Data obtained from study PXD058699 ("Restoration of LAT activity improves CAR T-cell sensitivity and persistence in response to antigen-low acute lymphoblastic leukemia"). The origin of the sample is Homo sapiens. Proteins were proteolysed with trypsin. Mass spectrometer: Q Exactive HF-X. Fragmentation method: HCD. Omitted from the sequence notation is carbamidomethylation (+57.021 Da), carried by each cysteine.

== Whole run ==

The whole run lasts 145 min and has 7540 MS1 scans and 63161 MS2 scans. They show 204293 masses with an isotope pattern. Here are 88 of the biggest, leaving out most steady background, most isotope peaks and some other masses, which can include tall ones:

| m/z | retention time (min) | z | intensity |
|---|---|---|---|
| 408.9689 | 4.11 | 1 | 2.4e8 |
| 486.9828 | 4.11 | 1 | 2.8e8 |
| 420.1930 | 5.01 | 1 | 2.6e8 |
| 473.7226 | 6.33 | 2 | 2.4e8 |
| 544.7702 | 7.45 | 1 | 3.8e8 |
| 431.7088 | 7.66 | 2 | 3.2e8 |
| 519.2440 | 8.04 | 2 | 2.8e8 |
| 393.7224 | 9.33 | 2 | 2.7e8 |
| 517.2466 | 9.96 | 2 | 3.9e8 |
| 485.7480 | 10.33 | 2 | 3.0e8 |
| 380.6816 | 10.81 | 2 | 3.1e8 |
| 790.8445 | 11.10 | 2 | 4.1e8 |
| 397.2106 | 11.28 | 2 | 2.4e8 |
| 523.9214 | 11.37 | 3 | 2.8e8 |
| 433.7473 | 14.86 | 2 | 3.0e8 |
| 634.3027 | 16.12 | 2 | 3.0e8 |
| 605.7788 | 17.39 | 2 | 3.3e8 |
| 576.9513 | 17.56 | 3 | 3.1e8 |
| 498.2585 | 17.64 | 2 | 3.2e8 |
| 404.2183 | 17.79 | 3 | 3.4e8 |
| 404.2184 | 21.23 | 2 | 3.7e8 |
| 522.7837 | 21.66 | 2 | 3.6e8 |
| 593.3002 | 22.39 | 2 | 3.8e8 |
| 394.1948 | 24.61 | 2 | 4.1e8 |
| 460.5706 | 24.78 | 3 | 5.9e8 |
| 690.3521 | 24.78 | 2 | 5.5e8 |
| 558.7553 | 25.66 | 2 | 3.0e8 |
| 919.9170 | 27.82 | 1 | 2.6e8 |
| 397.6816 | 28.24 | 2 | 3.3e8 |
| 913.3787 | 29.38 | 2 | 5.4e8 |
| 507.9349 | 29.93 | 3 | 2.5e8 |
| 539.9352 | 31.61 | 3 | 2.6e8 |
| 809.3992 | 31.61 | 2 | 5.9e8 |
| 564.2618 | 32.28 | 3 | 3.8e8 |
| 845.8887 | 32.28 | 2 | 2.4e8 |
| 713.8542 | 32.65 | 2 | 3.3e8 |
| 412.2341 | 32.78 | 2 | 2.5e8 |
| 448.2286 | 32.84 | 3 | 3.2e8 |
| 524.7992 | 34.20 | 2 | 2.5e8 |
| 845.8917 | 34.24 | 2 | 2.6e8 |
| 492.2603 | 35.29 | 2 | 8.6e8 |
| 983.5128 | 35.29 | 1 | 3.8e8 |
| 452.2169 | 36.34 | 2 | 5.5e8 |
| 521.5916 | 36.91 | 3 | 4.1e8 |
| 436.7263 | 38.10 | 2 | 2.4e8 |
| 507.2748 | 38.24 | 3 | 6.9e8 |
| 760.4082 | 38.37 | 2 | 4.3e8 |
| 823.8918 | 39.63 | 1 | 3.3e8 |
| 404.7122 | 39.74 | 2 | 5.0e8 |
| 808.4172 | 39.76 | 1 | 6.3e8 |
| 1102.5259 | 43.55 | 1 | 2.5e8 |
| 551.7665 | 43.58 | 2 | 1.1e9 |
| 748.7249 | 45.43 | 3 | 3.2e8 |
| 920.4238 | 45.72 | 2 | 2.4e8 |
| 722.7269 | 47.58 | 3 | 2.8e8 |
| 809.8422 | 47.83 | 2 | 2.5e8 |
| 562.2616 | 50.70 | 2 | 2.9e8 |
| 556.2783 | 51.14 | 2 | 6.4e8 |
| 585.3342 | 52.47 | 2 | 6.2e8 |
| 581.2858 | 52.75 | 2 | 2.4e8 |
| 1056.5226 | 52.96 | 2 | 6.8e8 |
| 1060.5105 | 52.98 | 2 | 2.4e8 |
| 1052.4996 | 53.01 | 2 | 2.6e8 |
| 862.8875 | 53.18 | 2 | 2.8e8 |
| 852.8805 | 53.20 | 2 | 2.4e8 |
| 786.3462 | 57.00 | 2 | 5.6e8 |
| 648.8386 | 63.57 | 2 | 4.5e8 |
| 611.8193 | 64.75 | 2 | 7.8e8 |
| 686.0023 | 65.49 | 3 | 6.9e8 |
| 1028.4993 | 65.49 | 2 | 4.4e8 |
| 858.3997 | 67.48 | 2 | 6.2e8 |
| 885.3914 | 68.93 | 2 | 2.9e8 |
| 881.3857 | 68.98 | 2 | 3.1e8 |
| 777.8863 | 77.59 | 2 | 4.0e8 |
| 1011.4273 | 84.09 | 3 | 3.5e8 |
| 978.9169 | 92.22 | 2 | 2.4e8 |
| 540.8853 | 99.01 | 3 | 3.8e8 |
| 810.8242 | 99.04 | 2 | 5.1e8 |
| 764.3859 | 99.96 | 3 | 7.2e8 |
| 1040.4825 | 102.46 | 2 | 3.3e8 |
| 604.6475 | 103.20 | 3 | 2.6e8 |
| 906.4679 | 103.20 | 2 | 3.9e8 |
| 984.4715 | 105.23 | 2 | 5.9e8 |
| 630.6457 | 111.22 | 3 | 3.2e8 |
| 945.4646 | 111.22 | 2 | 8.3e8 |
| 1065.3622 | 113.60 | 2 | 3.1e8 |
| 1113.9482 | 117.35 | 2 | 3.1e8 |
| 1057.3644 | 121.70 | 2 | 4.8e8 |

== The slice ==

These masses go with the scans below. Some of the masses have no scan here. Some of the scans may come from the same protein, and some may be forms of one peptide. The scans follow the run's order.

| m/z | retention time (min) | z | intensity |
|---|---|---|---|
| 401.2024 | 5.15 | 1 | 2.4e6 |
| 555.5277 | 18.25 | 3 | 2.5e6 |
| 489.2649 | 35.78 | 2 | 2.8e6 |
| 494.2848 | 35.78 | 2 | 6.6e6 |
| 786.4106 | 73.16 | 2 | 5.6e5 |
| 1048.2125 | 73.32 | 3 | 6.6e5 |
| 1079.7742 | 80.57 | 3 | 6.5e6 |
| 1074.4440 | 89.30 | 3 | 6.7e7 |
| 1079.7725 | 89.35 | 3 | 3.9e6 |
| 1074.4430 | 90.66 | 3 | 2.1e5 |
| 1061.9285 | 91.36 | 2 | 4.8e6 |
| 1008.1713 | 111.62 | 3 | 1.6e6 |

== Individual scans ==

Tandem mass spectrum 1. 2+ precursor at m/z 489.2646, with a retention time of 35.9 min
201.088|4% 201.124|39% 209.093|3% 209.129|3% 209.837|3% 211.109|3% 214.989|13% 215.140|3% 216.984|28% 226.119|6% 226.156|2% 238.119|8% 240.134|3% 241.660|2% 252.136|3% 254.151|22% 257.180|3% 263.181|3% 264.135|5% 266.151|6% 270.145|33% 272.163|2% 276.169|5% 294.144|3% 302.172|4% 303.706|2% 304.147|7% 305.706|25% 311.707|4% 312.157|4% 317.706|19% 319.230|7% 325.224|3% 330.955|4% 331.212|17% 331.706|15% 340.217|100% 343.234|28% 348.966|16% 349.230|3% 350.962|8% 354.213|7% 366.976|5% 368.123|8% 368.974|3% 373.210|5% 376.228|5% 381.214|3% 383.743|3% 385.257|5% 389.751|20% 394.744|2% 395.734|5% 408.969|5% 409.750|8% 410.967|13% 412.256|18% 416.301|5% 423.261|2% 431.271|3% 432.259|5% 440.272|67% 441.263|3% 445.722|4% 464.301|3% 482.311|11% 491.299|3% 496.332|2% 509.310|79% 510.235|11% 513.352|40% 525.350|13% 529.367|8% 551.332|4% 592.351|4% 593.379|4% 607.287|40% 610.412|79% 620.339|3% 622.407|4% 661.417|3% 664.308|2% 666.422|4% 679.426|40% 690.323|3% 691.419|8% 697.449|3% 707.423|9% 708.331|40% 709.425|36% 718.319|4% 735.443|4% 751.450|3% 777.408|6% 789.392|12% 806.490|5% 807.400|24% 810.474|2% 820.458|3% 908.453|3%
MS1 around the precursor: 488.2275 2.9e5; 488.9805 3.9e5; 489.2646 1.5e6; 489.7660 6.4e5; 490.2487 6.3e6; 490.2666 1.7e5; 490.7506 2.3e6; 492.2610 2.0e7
Matches:
* TVS[+79.9663]PPIRK (firm, 99%)
Source protein: LIM domain and actin-binding protein 1 (LIMA1, Q9UHB6)
Fragment ions: b2 201.124 | y4^2 257.180 | b3-H3PO4 270.145 | y5^2 305.706 | y6-H3PO4^2 340.217 | b3 368.123 | y7-H3PO4^2 389.751 | y3 416.301 | precursor-H3PO4^2 440.272 | int(PPIR) 464.301 | y4 513.352 | y5-NH3 593.379 | y6-H3PO4 679.426 | y6 777.408

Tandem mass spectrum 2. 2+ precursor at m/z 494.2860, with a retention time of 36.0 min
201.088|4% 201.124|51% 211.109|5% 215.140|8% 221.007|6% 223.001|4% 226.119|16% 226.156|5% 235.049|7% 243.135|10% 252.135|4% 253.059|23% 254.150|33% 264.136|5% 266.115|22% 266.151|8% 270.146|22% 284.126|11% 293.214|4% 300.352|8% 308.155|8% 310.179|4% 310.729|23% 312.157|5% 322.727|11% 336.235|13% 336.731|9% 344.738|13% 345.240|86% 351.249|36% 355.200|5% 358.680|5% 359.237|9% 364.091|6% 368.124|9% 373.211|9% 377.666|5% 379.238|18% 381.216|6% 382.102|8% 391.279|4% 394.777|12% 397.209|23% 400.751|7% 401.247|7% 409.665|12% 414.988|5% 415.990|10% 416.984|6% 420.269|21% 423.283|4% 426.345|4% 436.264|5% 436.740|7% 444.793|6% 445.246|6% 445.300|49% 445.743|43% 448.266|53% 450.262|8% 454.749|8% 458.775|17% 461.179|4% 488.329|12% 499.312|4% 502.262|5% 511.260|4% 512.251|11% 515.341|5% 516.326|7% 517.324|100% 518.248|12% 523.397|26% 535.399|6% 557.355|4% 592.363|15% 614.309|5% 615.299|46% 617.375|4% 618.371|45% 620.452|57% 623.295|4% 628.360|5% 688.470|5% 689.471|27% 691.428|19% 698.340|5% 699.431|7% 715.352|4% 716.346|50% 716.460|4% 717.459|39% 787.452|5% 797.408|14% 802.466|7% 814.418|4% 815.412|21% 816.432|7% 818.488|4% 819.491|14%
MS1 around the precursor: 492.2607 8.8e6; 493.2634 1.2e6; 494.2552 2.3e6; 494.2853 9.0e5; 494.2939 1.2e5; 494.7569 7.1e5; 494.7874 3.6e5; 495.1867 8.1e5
Relative to scan 1, the neutral mass is about 10.04 Da heavier. Shared peaks include that scan's b2 and b3. Moved by the same mass, divided by the ion's charge: scan 1's y3 to 426.345, y4 to 523.397, y5^2 to 310.729, y6 to 787.452.
Matches:
* TVS[+79.9663]PPIR[+6.0201]K[+4.0251] (firm, 99%)
Source protein: LIM domain and actin-binding protein 1 (LIMA1, Q9UHB6)
Fragment ions: b2 201.124 | b3-H3PO4 270.146 | y5^2 310.729 | y6-H3PO4^2 345.240 | b3 368.124 | y7-H3PO4^2 394.777 | y3 426.345 | precursor-H3PO4^2 445.300 | int(VS[+79.9663]PP) 461.179 | y4 523.397 | y5 620.452 | y6-H3PO4 689.471 | y6 787.452

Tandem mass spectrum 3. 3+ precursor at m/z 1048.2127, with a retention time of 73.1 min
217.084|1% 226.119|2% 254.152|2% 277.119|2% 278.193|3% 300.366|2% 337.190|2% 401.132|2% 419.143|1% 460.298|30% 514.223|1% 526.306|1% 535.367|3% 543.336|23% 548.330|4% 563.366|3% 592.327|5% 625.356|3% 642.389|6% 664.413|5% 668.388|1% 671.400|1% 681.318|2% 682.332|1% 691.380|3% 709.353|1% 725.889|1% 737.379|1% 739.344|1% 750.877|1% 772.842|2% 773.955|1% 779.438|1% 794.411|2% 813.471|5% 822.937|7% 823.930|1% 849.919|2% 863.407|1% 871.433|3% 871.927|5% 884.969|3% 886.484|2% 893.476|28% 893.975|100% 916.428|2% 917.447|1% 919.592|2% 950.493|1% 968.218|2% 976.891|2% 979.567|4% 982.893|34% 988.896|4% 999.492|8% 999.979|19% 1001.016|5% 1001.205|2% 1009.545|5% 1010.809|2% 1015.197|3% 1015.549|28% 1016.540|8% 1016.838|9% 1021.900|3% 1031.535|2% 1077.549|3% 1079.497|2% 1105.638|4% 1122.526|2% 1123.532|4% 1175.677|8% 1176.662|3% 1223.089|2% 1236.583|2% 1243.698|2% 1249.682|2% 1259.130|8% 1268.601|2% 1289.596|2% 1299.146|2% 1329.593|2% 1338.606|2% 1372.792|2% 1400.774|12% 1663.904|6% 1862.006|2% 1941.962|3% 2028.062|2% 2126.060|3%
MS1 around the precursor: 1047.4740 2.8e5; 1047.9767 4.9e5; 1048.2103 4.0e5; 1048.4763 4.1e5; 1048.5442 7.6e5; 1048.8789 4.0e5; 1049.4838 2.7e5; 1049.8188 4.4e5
Matches:
* AATAAR[+6.0201]PPAPPPAPQPPS[+79.9663]PTPS[+79.9663]PPR[+6.0201]PTLAR[+6.0201] (good, 90%)
Source protein: Proline-rich AKT1 substrate 1 (AKT1S1, Q96B36)
Fragment ions: b3-H2O 226.119 | y8^2 460.298 | y10-H3PO4^2 543.336 | b6 548.330 | y5 563.366 | y10^2 592.327 | y12-H3PO4^2 642.389 | y12^2 691.380 | y13-H3PO4^2 725.889 | b9 813.471 | y15-H3PO4^2 822.937 | y15-NH3^2 863.407 | y15^2 871.927 | b10-NH3 893.476 | y8 919.592 | precursor-H3PO4^3 1015.549 | b13 1175.677 | a15 1372.792 | b15 1400.774 | b18-H3PO4 1663.904 | b20-H3PO4 1862.006 | b20-H2O 1941.962 | b22-H3PO4 2126.060

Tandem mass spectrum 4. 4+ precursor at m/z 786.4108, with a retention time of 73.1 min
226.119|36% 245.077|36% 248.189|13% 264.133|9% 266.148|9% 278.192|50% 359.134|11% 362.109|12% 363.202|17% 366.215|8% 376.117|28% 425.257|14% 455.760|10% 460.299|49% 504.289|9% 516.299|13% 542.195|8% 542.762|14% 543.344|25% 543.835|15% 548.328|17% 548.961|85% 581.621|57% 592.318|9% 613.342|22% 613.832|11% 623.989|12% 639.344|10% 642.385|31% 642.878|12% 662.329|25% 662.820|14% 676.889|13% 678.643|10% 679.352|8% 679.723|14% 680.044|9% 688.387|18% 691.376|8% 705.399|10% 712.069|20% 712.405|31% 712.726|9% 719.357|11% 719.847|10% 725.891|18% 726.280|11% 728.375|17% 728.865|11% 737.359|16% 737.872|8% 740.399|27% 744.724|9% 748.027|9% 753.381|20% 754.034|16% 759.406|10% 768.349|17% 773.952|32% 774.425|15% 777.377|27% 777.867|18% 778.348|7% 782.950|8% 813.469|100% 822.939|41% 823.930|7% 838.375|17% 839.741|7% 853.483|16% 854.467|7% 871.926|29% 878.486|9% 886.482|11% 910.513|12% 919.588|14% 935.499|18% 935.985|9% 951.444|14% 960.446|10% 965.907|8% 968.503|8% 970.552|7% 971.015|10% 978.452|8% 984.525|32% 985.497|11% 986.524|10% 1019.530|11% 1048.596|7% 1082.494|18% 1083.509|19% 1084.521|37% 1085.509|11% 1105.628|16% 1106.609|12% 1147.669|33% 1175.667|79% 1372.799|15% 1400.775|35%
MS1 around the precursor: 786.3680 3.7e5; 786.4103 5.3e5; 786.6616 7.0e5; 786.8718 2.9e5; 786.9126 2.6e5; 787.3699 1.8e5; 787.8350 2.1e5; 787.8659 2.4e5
The same neutral mass as scan 3, at another charge and at about the same time. Shared peaks include scan 3's b9, b13, b15, y8, y8^2, y10^2, y12^2 and y15^2.
Matches:
* AATAAR[+6.0201]PPAPPPAPQPPS[+79.9663]PTPS[+79.9663]PPR[+6.0201]PTLAR[+6.0201] (good, 85%)
* AATAAR[+6.0201]PPAPPPAPQPPS[+79.9663]PT[+79.9663]PSPPR[+6.0201]PTLAR[+6.0201] (speculative, 5%)
Source protein: Proline-rich AKT1 substrate 1 (AKT1S1, Q96B36)
Fragment ions (best match): b3-H2O 226.119 | b6-NH3^2 266.148 | int(PPS[+79.9663]) 362.109 | b8-NH3^2 363.202 | b10^2 455.760 | y8^2 460.299 | b11^2 504.289 | y10-H3PO4^2 543.344 | b6 548.328 | y15^3 581.621 | y10^2 592.318 | y12-H3PO4^2 642.385 | y12^2 691.376 | y13-H3PO4^2 725.891 | b16-H2O^2 740.399 | y14-H3PO4^2 774.425 | y21^3 777.377 | b9 813.469 | y15-H3PO4^2 822.939 | y15^2 871.926 | b10 910.513 | y8 919.588 | y17-H3PO4^2 935.499 | y18-H3PO4^2 971.015 | y19-H3PO4^2 1019.530 | a13 1147.669 | b13 1175.667 | b15 1400.775

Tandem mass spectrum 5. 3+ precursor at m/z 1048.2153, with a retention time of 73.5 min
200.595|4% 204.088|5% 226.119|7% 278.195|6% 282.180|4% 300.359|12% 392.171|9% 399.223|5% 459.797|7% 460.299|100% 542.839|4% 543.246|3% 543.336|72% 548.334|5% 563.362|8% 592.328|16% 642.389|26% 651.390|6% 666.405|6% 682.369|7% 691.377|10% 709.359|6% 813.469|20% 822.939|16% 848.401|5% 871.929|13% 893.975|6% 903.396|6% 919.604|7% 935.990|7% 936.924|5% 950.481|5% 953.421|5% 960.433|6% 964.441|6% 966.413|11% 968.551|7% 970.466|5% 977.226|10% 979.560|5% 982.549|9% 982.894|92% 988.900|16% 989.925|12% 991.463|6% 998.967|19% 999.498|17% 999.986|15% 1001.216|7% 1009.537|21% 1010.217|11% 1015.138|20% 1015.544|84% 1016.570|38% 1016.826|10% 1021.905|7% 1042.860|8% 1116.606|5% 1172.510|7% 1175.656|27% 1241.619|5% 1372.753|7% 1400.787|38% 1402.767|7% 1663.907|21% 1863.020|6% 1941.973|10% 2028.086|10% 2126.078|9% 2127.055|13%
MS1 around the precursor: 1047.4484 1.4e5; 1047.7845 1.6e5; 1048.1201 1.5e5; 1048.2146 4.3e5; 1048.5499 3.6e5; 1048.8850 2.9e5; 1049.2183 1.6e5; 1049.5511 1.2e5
Same precursor as scan 3 and at about the same time. Recurring here: scan 3's b13, b15, y5, y8, y8^2, y10^2, y12^2 and y15^2.
Matches:
* AATAAR[+6.0201]PPAPPPAPQPPS[+79.9663]PTPS[+79.9663]PPR[+6.0201]PTLAR[+6.0201] (good, 90%)
Source protein: Proline-rich AKT1 substrate 1 (AKT1S1, Q96B36)
Fragment ions: b3-H2O 226.119 | y5^2 282.180 | y8^2 460.299 | y10-H3PO4^2 543.336 | b6 548.334 | y5 563.362 | y10^2 592.328 | y12-H3PO4^2 642.389 | y12-H2O^2 682.369 | y12^2 691.377 | b9 813.469 | y15-H3PO4^2 822.939 | y15^2 871.929 | y8 919.604 | precursor-H3PO4^3 1015.544 | y21-H3PO4^2 1116.606 | b13 1175.656 | b25-H3PO4^2 1241.619 | b15 1400.787 | b18-H3PO4 1663.907 | b20-H2O 1941.973 | b22-H3PO4 2126.078

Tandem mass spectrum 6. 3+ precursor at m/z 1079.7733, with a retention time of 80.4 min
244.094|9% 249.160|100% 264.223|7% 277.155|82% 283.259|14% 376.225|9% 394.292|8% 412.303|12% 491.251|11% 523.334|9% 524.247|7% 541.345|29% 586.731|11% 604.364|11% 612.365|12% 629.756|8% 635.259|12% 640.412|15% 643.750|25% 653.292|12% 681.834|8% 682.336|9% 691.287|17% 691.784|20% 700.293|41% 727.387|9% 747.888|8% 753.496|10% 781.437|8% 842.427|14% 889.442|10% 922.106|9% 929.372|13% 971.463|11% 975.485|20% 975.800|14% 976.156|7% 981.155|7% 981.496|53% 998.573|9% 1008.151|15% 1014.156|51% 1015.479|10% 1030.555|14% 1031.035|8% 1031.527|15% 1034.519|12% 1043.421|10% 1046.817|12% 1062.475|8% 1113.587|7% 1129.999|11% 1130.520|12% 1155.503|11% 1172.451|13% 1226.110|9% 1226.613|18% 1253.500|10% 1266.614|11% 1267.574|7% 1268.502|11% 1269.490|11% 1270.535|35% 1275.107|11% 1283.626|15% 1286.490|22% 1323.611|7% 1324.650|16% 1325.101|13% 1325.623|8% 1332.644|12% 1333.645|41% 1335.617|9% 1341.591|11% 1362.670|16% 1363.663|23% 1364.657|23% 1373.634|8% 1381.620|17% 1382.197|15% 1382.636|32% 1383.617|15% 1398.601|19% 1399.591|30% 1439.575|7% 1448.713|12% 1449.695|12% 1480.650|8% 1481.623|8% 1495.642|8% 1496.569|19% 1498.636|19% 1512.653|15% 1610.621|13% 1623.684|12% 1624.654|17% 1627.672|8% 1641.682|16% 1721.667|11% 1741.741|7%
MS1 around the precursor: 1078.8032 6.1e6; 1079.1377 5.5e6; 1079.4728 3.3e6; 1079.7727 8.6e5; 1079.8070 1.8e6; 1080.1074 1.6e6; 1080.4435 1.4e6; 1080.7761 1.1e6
Matches:
* EGHSLEM[+15.9949]ENENLVENGADS[+79.9663]DEDDNSFLK[+4.0251] (firm, 99%)
Source protein: LIM domain and actin-binding protein 1 (LIMA1, Q9UHB6)
Fragment ions: int(GAD) 244.094 | y2 264.223 | b5 524.247 | b10^2 586.731 | y5 612.365 | b11^2 643.750 | b6 653.292 | b12-H2O^2 691.287 | b12-NH3^2 691.784 | b12^2 700.293 | y6 727.387 | y7 842.427 | b8 929.372 | y8 971.463 | b9 1043.421 | y10-H3PO4 1155.503 | b10 1172.451 | y10 1253.500 | b11-H2O 1268.502 | b11-NH3 1269.490 | y11-H3PO4 1270.535 | b11 1286.490 | y12-H3PO4 1341.591 | y13-H3PO4 1398.601 | b12 1399.591 | y12 1439.575 | b13-H2O 1480.650 | b13-NH3 1481.623 | y13 1496.569 | b13 1498.636 | y14-H3PO4 1512.653 | y14 1610.621 | b14 1627.672 | y15-H3PO4 1641.682 | y15-H2O 1721.667 | b15 1741.741

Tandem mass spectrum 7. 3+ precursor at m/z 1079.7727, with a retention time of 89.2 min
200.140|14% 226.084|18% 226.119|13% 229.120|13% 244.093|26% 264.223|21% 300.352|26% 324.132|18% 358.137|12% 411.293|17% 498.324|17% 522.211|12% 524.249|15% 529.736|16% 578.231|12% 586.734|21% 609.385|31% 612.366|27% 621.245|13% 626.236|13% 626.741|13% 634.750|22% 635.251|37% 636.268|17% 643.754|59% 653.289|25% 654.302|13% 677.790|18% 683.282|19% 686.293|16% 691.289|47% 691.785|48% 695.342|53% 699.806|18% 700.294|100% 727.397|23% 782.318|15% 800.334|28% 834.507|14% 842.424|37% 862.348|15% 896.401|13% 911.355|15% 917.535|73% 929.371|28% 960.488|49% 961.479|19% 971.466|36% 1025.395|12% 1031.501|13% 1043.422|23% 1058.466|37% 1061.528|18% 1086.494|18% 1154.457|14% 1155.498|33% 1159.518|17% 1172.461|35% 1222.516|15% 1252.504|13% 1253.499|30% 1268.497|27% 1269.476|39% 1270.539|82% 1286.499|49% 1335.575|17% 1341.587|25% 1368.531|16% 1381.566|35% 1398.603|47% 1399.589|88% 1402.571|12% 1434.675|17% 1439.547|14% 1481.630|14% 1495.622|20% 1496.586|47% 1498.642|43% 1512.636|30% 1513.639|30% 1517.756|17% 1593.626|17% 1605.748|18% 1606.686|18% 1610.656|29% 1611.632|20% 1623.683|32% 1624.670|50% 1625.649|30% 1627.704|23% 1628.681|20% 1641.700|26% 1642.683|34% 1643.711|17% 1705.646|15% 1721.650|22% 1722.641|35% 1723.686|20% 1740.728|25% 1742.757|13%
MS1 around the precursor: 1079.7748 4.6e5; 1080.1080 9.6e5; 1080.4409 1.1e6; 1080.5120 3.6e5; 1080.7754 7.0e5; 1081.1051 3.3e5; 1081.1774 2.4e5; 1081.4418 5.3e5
Same precursor as scan 6, but 9 min later. Shared peaks include scan 6's y2, y5, y6, y7, y8, y10, y12 and y13.
Matches:
* EGHSLEM[+15.9949]ENENLVENGADS[+79.9663]DEDDNSFLK[+4.0251] (firm, 99%)
Source protein: LIM domain and actin-binding protein 1 (LIMA1, Q9UHB6)
Fragment ions: int(EN-H2O) 226.084 | int(VE) 229.120 | int(EN) 244.093 | y2 264.223 | b3 324.132 | int(NEN) 358.137 | y3 411.293 | y4 498.324 | b9^2 522.211 | b5 524.249 | b10^2 586.734 | y5 612.366 | b11-H2O^2 634.750 | b11-NH3^2 635.251 | b11^2 643.754 | b6 653.289 | b12-H2O^2 691.289 | b12-NH3^2 691.785 | y13-H3PO4^2 699.806 | b12^2 700.294 | y6 727.397 | b7-H2O 782.318 | b7 800.334 | y7 842.424 | b8-H2O 911.355 | b8 929.371 | y8 971.466 | b9-H2O 1025.395 | b9 1043.422 | y9 1086.494 | b10-H2O 1154.457 | b10 1172.461 | y10 1253.499 | b11-H2O 1268.497 | b11-NH3 1269.476 | y11-H3PO4 1270.539 | b11 1286.499 | y12-H3PO4 1341.587 | y11 1368.531 | b12-H2O 1381.566 | y13-H3PO4 1398.603 | b12 1399.589 | y12 1439.547 | b13-NH3 1481.630 | y13 1496.586 | b13 1498.642 | y14-H3PO4 1512.636 | y14-H3PO4 M+1 1513.639 | b14-NH3 1610.656 | b14 1627.704 | y15-H3PO4 1641.700 | y15-H2O 1721.650 | y15-NH3 1722.641

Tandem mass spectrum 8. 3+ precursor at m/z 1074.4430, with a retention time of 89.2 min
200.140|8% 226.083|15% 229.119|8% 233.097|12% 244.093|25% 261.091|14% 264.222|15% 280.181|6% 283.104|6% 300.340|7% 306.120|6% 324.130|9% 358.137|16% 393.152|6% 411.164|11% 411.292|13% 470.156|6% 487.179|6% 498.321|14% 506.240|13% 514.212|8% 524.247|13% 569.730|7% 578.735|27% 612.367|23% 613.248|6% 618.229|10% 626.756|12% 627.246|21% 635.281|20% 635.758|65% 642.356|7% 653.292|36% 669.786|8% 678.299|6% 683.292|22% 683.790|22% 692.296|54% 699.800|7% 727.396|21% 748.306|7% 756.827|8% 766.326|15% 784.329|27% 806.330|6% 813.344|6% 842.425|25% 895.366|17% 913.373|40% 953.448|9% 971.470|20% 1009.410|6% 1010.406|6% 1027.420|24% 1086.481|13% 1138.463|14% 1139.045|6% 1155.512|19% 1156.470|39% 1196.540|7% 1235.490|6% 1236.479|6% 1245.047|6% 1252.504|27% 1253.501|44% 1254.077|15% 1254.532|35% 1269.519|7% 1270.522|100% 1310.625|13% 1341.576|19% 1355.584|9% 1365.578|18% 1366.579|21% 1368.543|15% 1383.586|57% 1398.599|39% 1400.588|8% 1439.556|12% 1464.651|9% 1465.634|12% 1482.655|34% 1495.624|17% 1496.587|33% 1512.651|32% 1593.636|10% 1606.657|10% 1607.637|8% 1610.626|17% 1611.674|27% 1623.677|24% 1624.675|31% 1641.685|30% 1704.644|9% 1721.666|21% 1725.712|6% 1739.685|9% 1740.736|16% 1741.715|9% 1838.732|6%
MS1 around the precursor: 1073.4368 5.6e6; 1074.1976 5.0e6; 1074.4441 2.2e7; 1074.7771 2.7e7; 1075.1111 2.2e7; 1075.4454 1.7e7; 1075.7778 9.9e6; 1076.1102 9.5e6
Relative to scan 7, the neutral mass is about 15.99 Da lighter. The peaks in common include scan 7's y5, y6, y7, y8, y9, y10, y12 and y13. Moved by the same mass, divided by the ion's charge: scan 7's b7 to 784.329, b8 to 913.373, b9 to 1027.420, b9^2 to 514.212, b10 to 1156.470.
Matches:
* EGHSLEMENENLVENGADS[+79.9663]DEDDNSFLK[+4.0251] (firm, 99%)
Source protein: LIM domain and actin-binding protein 1 (LIMA1, Q9UHB6)
Fragment ions: int(EN-H2O) 226.083 | int(VE) 229.119 | int(EM-CO) 233.097 | int(EN) 244.093 | int(EM) 261.091 | y2 264.222 | b3-H2O 306.120 | b3 324.130 | int(NEN) 358.137 | b4-H2O 393.152 | b4 411.164 | y3 411.292 | int(ENEN) 487.179 | y4 498.321 | b5-H2O 506.240 | b9^2 514.212 | b5 524.247 | b10-H2O^2 569.730 | b10^2 578.735 | y5 612.367 | b11-H2O^2 626.756 | y10^2 627.246 | b6-H2O 635.281 | b11^2 635.758 | b6 653.292 | b12-H2O^2 683.292 | b12-NH3^2 683.790 | b12^2 692.296 | y13-H3PO4^2 699.800 | y6 727.396 | y14-H3PO4^2 756.827 | b7-H2O 766.326 | b7 784.329 | y7 842.425 | b8-H2O 895.366 | b8 913.373 | y8-H2O 953.448 | y8 971.470 | b9-H2O 1009.410 | b9-NH3 1010.406 | b9 1027.420 | y9 1086.481 | b10-H2O 1138.463 | y10-H3PO4 1155.512 | b10 1156.470 | y10-H2O 1235.490 | y10-NH3 1236.479 | b11-H2O 1252.504 | y10 1253.501 | b11 1270.522 | y12-H3PO4 1341.576 | b12-H2O 1365.578 | b12-NH3 1366.579 | b12 1383.586 | y13-H3PO4 1398.599 | y25-H3PO4^2 1400.588 | y12 1439.556 | b13-H2O 1464.651 | b13-NH3 1465.634 | b13 1482.655 | y13 1496.587 | y14-H3PO4 1512.651 | y14 1610.626 | b14 1611.674 | y15-H3PO4 1641.685 | y15-H2O 1721.666 | y15 1739.685 | y16-H3PO4 1740.736 | y16 1838.732

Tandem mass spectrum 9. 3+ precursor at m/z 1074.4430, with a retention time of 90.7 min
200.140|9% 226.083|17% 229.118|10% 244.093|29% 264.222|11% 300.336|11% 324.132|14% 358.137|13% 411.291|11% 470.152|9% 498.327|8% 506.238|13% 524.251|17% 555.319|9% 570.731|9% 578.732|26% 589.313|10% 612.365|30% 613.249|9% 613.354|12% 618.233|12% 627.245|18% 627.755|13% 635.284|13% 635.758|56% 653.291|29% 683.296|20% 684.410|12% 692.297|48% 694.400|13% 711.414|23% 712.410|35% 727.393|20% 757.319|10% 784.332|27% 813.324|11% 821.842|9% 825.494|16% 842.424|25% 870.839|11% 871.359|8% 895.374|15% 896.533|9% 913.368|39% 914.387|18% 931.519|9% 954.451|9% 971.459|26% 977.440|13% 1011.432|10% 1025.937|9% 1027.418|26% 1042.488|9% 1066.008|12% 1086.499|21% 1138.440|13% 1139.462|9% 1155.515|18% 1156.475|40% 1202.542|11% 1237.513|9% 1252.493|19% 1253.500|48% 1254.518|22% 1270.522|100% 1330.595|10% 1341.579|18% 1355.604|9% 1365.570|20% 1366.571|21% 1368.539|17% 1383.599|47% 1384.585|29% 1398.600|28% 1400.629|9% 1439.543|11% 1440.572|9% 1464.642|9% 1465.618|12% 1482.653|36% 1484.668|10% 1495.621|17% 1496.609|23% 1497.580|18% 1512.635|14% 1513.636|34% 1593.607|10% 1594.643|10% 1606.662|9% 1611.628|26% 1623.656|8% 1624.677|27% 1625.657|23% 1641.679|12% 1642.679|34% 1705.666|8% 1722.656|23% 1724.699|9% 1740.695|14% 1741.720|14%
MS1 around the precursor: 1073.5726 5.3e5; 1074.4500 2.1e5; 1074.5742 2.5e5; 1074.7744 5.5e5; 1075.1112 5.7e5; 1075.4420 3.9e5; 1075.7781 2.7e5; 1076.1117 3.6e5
Same precursor as scan 8. Shared peaks include scan 8's y5, y6, y7, y8, y9, y10, y10^2 and y12.
Matches:
* EGHSLEMENENLVENGADS[+79.9663]DEDDNSFLK[+4.0251] (firm, 99%)
Source protein: LIM domain and actin-binding protein 1 (LIMA1, Q9UHB6)
Fragment ions: int(EN-H2O) 226.083 | int(VE) 229.118 | int(EN) 244.093 | y2 264.222 | b3 324.132 | int(NEN) 358.137 | y3 411.291 | y4 498.327 | b5-H2O 506.238 | b5 524.251 | b10^2 578.732 | y5 612.365 | y10-H2O^2 618.233 | y10^2 627.245 | b6-H2O 635.284 | b11^2 635.758 | b6 653.291 | b12-H2O^2 683.296 | b12^2 692.297 | y6 727.393 | b7 784.332 | y7 842.424 | b8-H2O 895.374 | b8 913.368 | y8-NH3 954.451 | y8 971.459 | b9 1027.418 | y9 1086.499 | b10-H2O 1138.440 | y10-H3PO4 1155.515 | b10 1156.475 | b11-H2O 1252.493 | y10 1253.500 | b11 1270.522 | y12-H3PO4 1341.579 | b12-H2O 1365.570 | b12-NH3 1366.571 | y11 1368.539 | b12 1383.599 | y13-H3PO4 1398.600 | y25-H3PO4^2 1400.629 | y12 1439.543 | y25-H2O^2 1440.572 | b13-H2O 1464.642 | b13-NH3 1465.618 | b13 1482.653 | y14-H3PO4 1512.635 | y14-NH3 1593.607 | b14-NH3 1594.643 | y15-H3PO4 1641.679 | y15-NH3 1722.656

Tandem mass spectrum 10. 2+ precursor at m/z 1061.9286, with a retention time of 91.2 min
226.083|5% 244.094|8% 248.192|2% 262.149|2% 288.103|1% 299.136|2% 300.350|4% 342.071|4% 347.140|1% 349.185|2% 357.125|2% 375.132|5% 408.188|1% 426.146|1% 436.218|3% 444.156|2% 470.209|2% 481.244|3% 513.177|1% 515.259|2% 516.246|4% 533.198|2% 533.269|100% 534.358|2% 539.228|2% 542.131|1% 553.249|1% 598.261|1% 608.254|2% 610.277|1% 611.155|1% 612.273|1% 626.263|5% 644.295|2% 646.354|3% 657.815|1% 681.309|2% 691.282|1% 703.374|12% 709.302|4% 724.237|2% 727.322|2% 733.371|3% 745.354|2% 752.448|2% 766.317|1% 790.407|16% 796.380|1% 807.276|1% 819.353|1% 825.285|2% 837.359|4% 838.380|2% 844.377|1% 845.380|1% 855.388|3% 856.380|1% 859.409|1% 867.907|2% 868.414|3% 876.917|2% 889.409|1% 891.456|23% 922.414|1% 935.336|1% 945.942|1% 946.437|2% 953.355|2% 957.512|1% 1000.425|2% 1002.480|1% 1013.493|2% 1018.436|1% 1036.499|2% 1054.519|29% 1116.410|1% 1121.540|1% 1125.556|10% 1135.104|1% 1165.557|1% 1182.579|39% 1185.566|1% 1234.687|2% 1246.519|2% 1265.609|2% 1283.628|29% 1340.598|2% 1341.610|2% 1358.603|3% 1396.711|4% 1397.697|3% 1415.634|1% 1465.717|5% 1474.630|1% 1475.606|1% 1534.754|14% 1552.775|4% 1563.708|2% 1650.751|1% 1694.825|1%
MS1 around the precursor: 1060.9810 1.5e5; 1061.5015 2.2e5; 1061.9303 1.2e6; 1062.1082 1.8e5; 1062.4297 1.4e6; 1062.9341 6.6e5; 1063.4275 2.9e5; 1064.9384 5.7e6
Matches:
* SS[+79.9663]SMSS[+79.9663]LTGAYTSGIPSSSR (tentative, 40%)
* SSS[+79.9663]MSS[+79.9663]LTGAYTSGIPSSSR (speculative, 35%)
* S[+79.9663]SSMSS[+79.9663]LTGAYTSGIPSSSR (speculative, 20%)
Source protein: Nuclear envelope pore membrane protein POM 121C (POM121C, A8CG34)
Fragment ions (best match): b3-H3PO4 244.094 | y2 262.149 | b3 342.071 | y3 349.185 | b4-H3PO4 375.132 | y4 436.218 | y5-H2O 515.259 | y5-NH3 516.246 | y5 533.269 | b5-H2O 542.131 | y6 646.354 | y7 703.374 | y15-H3PO4^2 733.371 | y8 790.407 | y9 891.456 | y10 1054.519 | y11 1125.556 | y12-NH3 1165.557 | y12 1182.579 | y13-H2O 1265.609 | y13 1283.628 | y14 1396.711 | y16-H3PO4 1552.775 | y15 1563.708 | y16 1650.751

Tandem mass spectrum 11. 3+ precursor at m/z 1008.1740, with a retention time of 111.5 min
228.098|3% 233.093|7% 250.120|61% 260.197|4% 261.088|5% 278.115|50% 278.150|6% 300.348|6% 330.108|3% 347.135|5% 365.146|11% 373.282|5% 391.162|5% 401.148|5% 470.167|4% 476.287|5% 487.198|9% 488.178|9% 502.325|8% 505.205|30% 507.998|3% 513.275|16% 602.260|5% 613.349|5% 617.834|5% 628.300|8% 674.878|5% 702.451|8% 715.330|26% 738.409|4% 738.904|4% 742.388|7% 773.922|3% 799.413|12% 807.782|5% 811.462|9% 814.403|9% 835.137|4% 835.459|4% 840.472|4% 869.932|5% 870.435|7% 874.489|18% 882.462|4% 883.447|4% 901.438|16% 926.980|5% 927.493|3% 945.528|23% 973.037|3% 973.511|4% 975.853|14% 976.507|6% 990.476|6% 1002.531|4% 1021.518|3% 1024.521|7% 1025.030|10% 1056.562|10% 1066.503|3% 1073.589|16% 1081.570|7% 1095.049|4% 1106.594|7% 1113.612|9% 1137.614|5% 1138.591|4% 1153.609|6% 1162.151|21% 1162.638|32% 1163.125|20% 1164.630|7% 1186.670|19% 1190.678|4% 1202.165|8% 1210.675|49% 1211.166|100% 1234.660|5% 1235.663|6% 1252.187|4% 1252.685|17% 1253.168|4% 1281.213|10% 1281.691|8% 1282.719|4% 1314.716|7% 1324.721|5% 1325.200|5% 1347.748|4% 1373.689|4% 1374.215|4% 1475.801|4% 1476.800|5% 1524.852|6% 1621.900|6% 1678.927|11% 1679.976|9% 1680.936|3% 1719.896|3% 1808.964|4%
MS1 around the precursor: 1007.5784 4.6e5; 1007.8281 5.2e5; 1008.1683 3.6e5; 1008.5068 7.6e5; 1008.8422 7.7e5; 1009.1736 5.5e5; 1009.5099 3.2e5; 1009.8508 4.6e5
Matches:
* NYSGT[+79.9663]PPPALHEGPPLQLQAGDTVELLK (firm, 98%)
Source protein: Guanine nucleotide exchange factor VAV3 (VAV3, Q9UKW4)
Fragment ions: a2 250.120 | y2 260.197 | b2-NH3 261.088 | b2 278.115 | b3-H2O 347.135 | b3 365.146 | y3 373.282 | int(PPPAL) 476.287 | y4 502.325 | b5-H3PO4 505.205 | b6-H3PO4 602.260 | int(PPPALH) 613.349 | y6 702.451 | y15^2 811.462 | b17-H3PO4^2 869.932 | b17-H3PO4^2 M+1 870.435 | y8 874.489 | y9 945.528 | y18^2 973.037 | y10-NH3 1056.562 | b20-NH3^2 1066.503 | y10 1073.589 | y21^2 1113.612 | y22-NH3^2 1153.609 | y22^2 1162.151 | y11 1186.670 | y23-NH3^2 1202.165 | y23^2 1210.675 | y24-H3PO4^2 1252.187 | y12 1314.716 | y14 1524.852 | y15 1621.900 | y16 1678.927

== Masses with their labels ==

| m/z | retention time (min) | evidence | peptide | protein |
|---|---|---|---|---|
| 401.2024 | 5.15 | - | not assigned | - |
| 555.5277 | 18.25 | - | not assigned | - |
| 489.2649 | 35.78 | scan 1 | TVS[+79.9663]PPIRK | LIMA1 |
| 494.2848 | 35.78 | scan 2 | TVS[+79.9663]PPIR[+6.0201]K[+4.0251] | LIMA1 |
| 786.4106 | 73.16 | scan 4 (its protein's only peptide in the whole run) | AATAAR[+6.0201]PPAPPPAPQPPS[+79.9663]PTPS[+79.9663]PPR[+6.0201]PTLAR[+6.0201] (site uncertain) | AKT1S1 (rests on one peptide) |
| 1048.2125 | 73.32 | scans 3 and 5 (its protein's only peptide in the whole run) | AATAAR[+6.0201]PPAPPPAPQPPS[+79.9663]PTPS[+79.9663]PPR[+6.0201]PTLAR[+6.0201] | AKT1S1 (rests on one peptide) |
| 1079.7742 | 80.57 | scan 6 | EGHSLEM[+15.9949]ENENLVENGADS[+79.9663]DEDDNSFLK[+4.0251] | LIMA1 |
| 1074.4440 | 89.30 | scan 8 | EGHSLEMENENLVENGADS[+79.9663]DEDDNSFLK[+4.0251] | LIMA1 |
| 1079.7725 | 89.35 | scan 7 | EGHSLEM[+15.9949]ENENLVENGADS[+79.9663]DEDDNSFLK[+4.0251] | LIMA1 |
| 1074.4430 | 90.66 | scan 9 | EGHSLEMENENLVENGADS[+79.9663]DEDDNSFLK[+4.0251] | LIMA1 |
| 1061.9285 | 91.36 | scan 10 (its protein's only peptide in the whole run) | SS[+79.9663]SMSS[+79.9663]LTGAYTSGIPSSSR (site uncertain) | POM121C (rests on one peptide) |
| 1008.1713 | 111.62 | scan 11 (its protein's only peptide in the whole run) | NYSGT[+79.9663]PPPALHEGPPLQLQAGDTVELLK | VAV3 (rests on one peptide) |

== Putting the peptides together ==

- Scans 1, 2, 6, 7, 8 and 9: 2 peptides of LIM domain and actin-binding protein 1 (LIMA1, Q9UHB6). These scans cover residues 607-614 and 668-695 of its 759 residues.